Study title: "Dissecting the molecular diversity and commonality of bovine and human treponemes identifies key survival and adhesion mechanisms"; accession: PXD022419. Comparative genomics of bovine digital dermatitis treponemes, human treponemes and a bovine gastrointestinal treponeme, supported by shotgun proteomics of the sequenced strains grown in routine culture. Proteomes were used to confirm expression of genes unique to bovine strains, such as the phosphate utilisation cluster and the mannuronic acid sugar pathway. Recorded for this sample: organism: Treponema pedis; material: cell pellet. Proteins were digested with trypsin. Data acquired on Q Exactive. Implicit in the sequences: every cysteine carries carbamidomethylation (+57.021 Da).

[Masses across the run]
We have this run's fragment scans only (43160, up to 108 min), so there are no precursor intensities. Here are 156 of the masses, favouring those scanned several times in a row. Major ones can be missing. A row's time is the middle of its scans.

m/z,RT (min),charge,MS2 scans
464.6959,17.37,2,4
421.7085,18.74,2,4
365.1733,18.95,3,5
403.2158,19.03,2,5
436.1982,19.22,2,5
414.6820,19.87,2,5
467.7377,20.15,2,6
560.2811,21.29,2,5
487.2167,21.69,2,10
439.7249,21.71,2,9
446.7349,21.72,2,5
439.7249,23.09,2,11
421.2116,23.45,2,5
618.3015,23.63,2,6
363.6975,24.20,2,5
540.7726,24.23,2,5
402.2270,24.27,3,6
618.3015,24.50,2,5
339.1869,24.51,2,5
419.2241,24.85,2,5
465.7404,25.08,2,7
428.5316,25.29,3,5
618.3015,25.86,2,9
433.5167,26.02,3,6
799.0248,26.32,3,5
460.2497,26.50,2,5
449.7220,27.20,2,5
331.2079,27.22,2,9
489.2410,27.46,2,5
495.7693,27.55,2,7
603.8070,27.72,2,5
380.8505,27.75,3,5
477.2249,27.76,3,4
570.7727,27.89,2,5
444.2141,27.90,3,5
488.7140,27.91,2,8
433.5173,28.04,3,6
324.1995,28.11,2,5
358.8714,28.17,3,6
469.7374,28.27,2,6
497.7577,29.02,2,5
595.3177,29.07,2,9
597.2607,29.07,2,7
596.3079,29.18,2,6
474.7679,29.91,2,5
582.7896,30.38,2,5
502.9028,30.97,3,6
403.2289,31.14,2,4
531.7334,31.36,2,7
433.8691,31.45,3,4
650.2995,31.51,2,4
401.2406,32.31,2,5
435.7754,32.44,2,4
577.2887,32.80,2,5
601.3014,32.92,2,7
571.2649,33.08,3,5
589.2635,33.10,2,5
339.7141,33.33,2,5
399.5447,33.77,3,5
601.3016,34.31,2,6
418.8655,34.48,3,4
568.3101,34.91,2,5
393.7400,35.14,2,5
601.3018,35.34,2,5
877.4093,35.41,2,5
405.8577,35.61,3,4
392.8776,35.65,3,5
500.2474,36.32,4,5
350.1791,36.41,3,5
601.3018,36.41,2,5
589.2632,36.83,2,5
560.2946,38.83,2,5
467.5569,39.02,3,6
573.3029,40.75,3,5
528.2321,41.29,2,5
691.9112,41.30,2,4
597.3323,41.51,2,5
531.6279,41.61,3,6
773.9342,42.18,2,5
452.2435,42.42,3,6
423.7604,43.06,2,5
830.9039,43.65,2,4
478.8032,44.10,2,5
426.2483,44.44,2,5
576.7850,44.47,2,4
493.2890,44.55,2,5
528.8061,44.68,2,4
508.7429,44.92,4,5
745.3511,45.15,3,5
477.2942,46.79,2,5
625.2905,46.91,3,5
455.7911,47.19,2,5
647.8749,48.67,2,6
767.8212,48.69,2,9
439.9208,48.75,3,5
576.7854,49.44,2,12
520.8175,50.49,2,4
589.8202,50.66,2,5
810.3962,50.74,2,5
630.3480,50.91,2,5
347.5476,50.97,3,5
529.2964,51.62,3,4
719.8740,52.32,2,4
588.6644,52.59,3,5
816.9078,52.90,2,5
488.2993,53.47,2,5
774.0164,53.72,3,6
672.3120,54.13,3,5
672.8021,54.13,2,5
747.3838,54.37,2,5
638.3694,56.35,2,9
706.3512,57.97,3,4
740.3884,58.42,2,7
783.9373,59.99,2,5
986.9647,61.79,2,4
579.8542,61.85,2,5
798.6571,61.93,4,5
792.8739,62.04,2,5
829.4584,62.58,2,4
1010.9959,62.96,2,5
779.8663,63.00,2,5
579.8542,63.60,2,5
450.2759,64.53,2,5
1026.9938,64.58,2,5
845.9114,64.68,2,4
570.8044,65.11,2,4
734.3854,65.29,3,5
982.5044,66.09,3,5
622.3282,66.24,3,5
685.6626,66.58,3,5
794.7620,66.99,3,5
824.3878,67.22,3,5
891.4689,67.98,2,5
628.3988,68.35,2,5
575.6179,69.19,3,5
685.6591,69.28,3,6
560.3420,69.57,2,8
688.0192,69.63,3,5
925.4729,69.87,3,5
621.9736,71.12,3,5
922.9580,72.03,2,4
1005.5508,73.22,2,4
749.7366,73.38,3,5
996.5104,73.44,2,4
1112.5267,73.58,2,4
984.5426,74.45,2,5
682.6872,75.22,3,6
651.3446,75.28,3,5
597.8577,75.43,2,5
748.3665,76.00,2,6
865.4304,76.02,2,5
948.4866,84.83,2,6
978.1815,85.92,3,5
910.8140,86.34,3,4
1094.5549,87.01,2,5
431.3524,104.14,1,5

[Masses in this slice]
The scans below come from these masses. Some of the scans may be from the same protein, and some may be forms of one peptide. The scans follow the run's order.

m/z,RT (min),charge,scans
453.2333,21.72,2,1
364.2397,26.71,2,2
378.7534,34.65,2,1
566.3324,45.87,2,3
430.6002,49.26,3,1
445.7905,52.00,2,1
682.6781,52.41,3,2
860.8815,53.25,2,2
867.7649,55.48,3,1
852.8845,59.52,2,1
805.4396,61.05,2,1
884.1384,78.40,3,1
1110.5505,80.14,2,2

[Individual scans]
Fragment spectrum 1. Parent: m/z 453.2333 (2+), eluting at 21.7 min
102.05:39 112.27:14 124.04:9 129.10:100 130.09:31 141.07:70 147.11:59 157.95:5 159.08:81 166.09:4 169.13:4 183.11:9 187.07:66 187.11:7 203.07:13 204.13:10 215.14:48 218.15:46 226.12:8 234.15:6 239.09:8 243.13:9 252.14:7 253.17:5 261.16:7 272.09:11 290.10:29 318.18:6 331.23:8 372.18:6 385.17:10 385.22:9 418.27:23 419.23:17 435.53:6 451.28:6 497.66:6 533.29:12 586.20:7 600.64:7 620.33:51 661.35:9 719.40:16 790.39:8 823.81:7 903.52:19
Best hit: GEVSDSLAK (0.99)
From: Uncharacterized protein (TPE_0042, S5ZR86, Treponema pedis)
Peak annotations:
147.11,y1
218.15,y2
331.23,y3
418.27,y4
533.29,y5
620.33,y6
719.40,y7
187.07,b2
129.10,y1-H2O
130.09,y1-NH3
159.08,a2
187.11,internal VS
203.07,internal SD
272.09,internal SDS-H2O
290.10,internal SDS
102.05,immonium E
Probable co-eluting peptide: IEELTGNK (2+, m/z 452.24): b2 243.13, y2 261.16, y3 318.18, b3 372.18, y4 419.23, y7 790.39

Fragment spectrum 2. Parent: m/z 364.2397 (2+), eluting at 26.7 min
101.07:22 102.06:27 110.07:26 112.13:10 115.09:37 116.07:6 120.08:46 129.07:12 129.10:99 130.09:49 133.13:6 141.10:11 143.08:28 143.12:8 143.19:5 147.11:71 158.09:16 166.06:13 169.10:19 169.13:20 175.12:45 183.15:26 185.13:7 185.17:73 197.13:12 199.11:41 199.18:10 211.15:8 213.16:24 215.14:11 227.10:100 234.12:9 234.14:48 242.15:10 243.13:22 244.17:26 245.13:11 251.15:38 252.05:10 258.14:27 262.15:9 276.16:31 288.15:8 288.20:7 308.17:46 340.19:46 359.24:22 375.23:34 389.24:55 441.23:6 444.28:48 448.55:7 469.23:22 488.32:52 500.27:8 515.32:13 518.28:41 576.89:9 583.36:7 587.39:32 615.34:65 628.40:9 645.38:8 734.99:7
Best hit: VLAPISK (0.85)
From: arsenite-transporting ATPase (TPE_1249, S6A8F6, Treponema pedis)
Peak annotations:
147.11,y1
234.14,y2
444.28,y4
515.32,y5
628.40,y6
213.16,b2
129.10,y1-H2O
130.09,y1-NH3
185.17,a2

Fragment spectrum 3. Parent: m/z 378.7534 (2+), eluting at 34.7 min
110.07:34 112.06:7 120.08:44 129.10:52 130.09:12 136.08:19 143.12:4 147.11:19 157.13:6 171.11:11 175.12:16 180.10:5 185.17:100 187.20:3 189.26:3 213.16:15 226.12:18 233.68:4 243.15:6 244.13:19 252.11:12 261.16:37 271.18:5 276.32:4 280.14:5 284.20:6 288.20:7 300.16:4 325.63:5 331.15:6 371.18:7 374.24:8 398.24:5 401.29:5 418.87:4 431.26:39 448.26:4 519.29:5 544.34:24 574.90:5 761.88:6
Best hit: IVIGLNK (0.65); LVIGLNK (0.30)
The I/L forms fit the peaks equally well.
From: GTPase Era (era, A0A0B7GUH5, Treponema phagedenis)
Peak annotations (first sequence):
147.11,y1
261.16,y2
374.24,y3
431.26,y4
544.34,y5
213.16,b2
129.10,y1-H2O
130.09,y1-NH3
243.15,y2-H2O
244.13,y2-NH3
185.17,a2
143.12,internal IG-CO
171.11,internal IG
284.20,internal IGL
398.24,internal IGLN

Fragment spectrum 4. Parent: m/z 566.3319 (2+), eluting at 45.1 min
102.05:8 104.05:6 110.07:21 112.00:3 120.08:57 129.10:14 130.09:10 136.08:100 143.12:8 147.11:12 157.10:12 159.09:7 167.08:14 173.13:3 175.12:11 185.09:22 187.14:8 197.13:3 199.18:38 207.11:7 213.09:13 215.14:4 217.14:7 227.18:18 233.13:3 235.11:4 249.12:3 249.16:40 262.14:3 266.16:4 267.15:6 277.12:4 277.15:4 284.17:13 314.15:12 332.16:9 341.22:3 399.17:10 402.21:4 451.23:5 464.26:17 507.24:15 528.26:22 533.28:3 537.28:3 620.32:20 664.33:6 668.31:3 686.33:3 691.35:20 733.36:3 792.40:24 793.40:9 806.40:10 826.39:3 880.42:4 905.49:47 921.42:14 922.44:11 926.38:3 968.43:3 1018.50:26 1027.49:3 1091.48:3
Best hit: LIITASGGPFR (0.65); IIITASGGPFR (0.30)
The I/L forms fit the peaks equally well.
From: 1-deoxy-D-xylulose 5-phosphate reductoisomerase (dxr, A0A0B7GUM0, Treponema phagedenis)
Peak annotations (first sequence):
175.12,y1
533.28,y5
267.15,y5^2+
620.32,y6
691.35,y7
792.40,y8
905.49,y9
227.18,b2
402.21,y3-NH3
199.18,a2
120.08,immonium F

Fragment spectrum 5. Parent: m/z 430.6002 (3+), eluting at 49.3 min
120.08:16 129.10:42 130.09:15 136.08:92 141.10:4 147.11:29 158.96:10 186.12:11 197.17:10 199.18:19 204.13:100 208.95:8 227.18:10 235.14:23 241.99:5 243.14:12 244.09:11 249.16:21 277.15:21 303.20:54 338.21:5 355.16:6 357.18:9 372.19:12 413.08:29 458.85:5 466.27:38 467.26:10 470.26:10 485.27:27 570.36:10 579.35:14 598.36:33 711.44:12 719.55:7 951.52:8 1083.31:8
Best hit: KNELLLIYVGK (0.99)
From: Uncharacterized protein (TPE_0042, S5ZR86, Treponema pedis)
Peak annotations:
147.11,y1
204.13,y2
303.20,y3
466.27,y4
579.35,y5
243.14,b2
372.19,b3
485.27,b4
598.36,b5
711.44,b6
129.10,y1-H2O
130.09,y1-NH3
186.12,y2-H2O
355.16,b3-NH3
467.26,b4-H2O
570.36,a5
199.18,internal LL-CO
227.18,internal LL
244.09,internal NE
249.16,internal IY-CO
277.15,internal IY
357.18,internal NEL
470.26,internal NELL
136.08,immonium Y

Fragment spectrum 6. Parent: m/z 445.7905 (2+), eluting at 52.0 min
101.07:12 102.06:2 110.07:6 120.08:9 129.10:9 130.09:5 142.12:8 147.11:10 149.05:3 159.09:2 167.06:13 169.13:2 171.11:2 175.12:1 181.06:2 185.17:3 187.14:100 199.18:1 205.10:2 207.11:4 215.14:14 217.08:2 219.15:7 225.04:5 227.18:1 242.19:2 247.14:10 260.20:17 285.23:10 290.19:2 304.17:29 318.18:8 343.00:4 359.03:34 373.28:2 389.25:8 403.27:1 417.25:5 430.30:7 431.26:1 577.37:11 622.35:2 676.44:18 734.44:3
Best hit: TIVFGILK (0.99)
From: Uncharacterized protein (TPE_0042, S5ZR86, Treponema pedis)
Peak annotations:
147.11,y1
260.20,y2
373.28,y3
430.30,y4
577.37,y5
676.44,y6
215.14,b2
129.10,y1-H2O
130.09,y1-NH3
242.19,y2-H2O
187.14,a2
171.11,internal GI
199.18,internal IL-CO
205.10,internal FG
219.15,internal VF-CO
227.18,internal IL
247.14,internal VF
304.17,internal VFG
318.18,internal FGI
417.25,internal IVFG
120.08,immonium F

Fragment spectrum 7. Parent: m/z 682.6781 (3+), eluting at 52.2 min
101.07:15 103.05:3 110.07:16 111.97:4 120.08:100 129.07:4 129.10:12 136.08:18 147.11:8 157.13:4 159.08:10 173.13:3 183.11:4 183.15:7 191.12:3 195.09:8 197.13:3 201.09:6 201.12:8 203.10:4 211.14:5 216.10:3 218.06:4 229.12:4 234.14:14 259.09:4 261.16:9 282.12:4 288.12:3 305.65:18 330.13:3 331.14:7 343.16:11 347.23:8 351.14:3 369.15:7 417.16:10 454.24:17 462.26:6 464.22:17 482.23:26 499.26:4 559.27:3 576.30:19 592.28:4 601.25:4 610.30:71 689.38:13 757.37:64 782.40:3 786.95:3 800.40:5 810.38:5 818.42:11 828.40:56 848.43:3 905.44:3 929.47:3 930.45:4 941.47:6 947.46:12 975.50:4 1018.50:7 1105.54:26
Best hit: HGSSIQFAISAEEINDLSK (0.99)
From: Uncharacterized protein (TPE_0042, S5ZR86, Treponema pedis)
Peak annotations:
147.11,y1
234.14,y2
347.23,y3
462.26,y4
576.30,y5
689.38,y6
818.42,y7
947.46,y8
1018.50,y9
1105.54,y10
195.09,b2
282.12,b3
369.15,b4
482.23,b5
610.30,b6
305.65,b6^2+
757.37,b7
828.40,b8
941.47,b9
129.10,y1-H2O
559.27,y5-NH3
800.40,y7-H2O
929.47,y8-H2O
930.45,y8-NH3
351.14,b4-H2O
464.22,b5-H2O
592.28,b6-H2O
810.38,b8-H2O
454.24,a5
159.08,internal SA
173.13,internal SI-CO
183.11,internal SI-H2O
201.09,internal AE
201.12,internal SI
229.12,internal DL
259.09,internal EE
288.12,internal SAE
330.13,internal AEE
343.16,internal IND
417.16,internal SAEE
101.07,immonium Q
110.07,immonium H
120.08,immonium F

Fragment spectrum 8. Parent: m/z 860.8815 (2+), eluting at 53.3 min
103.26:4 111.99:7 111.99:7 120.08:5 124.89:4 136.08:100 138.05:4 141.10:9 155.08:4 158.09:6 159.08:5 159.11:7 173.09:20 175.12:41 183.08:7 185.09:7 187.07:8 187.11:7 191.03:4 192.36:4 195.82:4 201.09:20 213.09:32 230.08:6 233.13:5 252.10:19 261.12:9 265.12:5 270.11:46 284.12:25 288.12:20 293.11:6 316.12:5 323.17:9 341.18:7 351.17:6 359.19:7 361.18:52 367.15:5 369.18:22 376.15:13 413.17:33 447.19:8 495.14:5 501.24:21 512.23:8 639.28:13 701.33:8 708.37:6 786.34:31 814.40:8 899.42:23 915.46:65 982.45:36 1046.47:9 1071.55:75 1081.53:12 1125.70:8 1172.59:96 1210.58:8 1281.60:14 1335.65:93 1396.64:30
Best hit: YPDAEVM(+15.99)IFYDGER (0.99)
From: Uncharacterized protein (TPE_0042, S5ZR86, Treponema pedis)
Peak annotations:
175.12,y1
361.18,y3
639.28,y5
786.34,y6
899.42,y7
1046.47,y8
261.12,b2
376.15,b3
447.19,b4
158.09,y1-NH3
1081.53,y9-CH4SO
1396.64,y12-CH4SO
233.13,a2
284.12,internal PDA
316.12,internal DAE
413.17,internal PDAE
512.23,internal PDAEV
120.08,immonium F
136.08,immonium Y
Probable co-eluting peptide: EASVYTGVTLAEYYR (2+, m/z 861.42): b2 201.09, b3 288.12, y3 501.24, y5 701.33, y7 915.46, y9 1071.55, y10 1172.59, y11 1335.65

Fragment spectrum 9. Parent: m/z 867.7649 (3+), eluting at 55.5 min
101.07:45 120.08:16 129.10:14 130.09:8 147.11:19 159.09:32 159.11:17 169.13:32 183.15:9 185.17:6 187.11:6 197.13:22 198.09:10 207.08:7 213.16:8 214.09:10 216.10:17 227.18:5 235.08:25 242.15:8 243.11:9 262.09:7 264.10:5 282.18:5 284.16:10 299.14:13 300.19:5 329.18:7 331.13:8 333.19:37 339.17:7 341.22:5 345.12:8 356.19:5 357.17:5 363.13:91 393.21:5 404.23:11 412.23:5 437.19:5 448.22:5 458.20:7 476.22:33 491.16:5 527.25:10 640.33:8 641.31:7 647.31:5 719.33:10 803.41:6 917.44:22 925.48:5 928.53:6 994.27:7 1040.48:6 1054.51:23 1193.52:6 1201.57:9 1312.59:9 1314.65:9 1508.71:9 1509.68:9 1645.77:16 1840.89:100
Best hit: M(+15.99)SQLVSVPVSNELFHNGNVEAWK (0.99)
From: Uncharacterized protein (TPE_0042, S5ZR86, Treponema pedis)
Peak annotations:
147.11,y1
333.19,y2
404.23,y3
803.41,y7
917.44,y8
1054.51,y9
1201.57,y10
1314.65,y11
1840.89,y16
235.08,b2
363.13,b3
476.22,b4
129.10,y1-H2O
130.09,y1-NH3
299.14,b3-CH4SO
345.12,b3-H2O
458.20,b4-H2O
207.08,a2
159.11,internal VS-CO
169.13,internal VP-CO
185.17,internal LV-CO
187.11,internal VS
197.13,internal VP
198.09,internal SQ-H2O
213.16,internal LV
216.10,internal SQ
242.15,internal QL
282.18,internal LVS-H2O
284.16,internal SVP
300.19,internal LVS
329.18,internal SQL
331.13,internal SNE
339.17,internal NEL-H2O
341.22,internal QLV
357.17,internal NEL
527.25,internal PVSNE
640.33,internal PVSNEL
101.07,immonium Q
120.08,immonium F
159.09,immonium W

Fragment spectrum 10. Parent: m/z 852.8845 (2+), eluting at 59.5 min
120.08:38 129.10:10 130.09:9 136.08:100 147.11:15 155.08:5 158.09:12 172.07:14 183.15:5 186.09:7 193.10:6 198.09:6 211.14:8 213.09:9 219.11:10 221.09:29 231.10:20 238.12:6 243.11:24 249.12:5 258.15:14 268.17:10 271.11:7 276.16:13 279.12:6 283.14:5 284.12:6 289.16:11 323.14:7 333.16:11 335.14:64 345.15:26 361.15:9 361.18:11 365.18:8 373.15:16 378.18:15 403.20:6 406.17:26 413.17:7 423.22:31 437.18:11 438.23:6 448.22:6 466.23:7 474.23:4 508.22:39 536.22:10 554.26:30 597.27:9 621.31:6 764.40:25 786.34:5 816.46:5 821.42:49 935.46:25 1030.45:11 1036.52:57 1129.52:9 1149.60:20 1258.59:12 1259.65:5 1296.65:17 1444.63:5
Against scan 8, the neutral mass is about 15.99 Da lighter. The peaks in common include that scan's y3 and y6. Shifted by that mass: that scan's y8 to 1030.45.
Best hit: YPDAEVMIFYDGER (0.90)
From: Uncharacterized protein (TPE_0042, S5ZR86, Treponema pedis)
Peak annotations:
361.18,y3
786.34,y6
1030.45,y8
1129.52,y9
1258.59,y10
1444.63,y12
158.09,y1-NH3
243.11,b2-H2O
284.12,internal PDA
120.08,immonium F
136.08,immonium Y

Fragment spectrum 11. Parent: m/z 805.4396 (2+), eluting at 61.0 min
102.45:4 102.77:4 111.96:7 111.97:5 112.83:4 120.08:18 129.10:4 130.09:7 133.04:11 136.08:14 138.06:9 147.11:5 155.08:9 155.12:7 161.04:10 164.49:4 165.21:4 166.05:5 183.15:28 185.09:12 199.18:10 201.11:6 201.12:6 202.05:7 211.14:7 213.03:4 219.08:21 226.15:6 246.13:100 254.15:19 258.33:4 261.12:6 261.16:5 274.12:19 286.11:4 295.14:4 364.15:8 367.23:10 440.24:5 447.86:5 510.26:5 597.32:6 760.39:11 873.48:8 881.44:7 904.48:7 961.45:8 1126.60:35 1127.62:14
Best hit: CIPLPGVLYYSTVK (0.90)
From: arsenite-transporting ATPase (TPE_1249, S6A8F6, Treponema pedis)
Peak annotations:
147.11,y1
597.32,y5
760.39,y6
873.48,y7
274.12,b2
129.10,y1-H2O
130.09,y1-NH3
133.04,a1
246.13,a2
155.08,internal PG
183.15,internal IP-CO
201.12,internal TV
211.14,internal IP
254.15,internal PGV
367.23,internal LPGV
136.08,immonium Y

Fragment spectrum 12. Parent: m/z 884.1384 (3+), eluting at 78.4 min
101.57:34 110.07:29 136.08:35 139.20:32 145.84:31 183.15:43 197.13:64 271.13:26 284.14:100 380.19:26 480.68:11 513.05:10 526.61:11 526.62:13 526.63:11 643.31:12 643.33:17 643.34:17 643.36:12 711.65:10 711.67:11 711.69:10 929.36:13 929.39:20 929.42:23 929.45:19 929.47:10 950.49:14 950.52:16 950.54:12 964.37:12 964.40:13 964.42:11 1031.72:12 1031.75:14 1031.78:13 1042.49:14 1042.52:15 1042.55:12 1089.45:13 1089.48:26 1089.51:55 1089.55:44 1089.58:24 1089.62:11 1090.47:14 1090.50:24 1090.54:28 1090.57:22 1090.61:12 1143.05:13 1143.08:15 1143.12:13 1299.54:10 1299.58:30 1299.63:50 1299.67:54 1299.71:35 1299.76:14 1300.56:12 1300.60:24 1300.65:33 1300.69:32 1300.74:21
Best hit: ELHSVFTDIPVIPIPWYPEEIR (0.90)
From: arsenite-transporting ATPase (TPE_1249, S6A8F6, Treponema pedis)
Peak annotations:
643.34,y5
1089.55,y8
1299.67,y10
380.19,b3
929.45,b8
1042.52,b9
110.07,immonium H
136.08,immonium Y

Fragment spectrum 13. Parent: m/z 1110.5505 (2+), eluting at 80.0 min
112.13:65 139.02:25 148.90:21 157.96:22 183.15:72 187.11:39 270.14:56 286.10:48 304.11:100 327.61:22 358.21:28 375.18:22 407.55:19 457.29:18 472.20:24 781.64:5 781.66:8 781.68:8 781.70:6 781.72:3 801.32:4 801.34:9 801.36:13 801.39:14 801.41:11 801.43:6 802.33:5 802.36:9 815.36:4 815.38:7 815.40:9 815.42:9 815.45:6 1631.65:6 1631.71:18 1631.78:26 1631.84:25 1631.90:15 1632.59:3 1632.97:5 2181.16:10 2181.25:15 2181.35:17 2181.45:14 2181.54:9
Best hit: unassigned

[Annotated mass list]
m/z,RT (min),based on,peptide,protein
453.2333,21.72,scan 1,GEVSDSLAK,Uncharacterized protein (S5ZR86)
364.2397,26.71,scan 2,VLAPISK,arsenite-transporting ATPase (S6A8F6)
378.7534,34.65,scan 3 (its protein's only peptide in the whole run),IVIGLNK (I or L uncertain),era (rests on one peptide)
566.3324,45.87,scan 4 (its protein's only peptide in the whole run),LIITASGGPFR (I or L uncertain),dxr (rests on one peptide)
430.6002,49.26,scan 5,KNELLLIYVGK,Uncharacterized protein (S5ZR86)
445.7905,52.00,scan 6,TIVFGILK,Uncharacterized protein (S5ZR86)
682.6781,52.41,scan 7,HGSSIQFAISAEEINDLSK,Uncharacterized protein (S5ZR86)
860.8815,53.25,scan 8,YPDAEVM(+15.99)IFYDGER,Uncharacterized protein (S5ZR86)
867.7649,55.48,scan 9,M(+15.99)SQLVSVPVSNELFHNGNVEAWK,Uncharacterized protein (S5ZR86)
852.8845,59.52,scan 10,YPDAEVMIFYDGER,Uncharacterized protein (S5ZR86)
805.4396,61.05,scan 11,CIPLPGVLYYSTVK,arsenite-transporting ATPase (S6A8F6)
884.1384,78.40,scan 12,ELHSVFTDIPVIPIPWYPEEIR,arsenite-transporting ATPase (S6A8F6)
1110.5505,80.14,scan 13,no label,-

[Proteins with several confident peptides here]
- Scans 1, 5, 6, 7, 8, 9 and 10: 6 peptides of Uncharacterized protein (TPE_0042, S5ZR86, Treponema pedis). These scans cover residues 131-141, 145-161, 243-265, 275-288 and 303-321 of its 349 residues.
- Scans 2, 11 and 12: 3 peptides of arsenite-transporting ATPase (TPE_1249, S6A8F6, Treponema pedis). These scans cover residues 166-172, 269-290 and 360-373 of its 399 residues.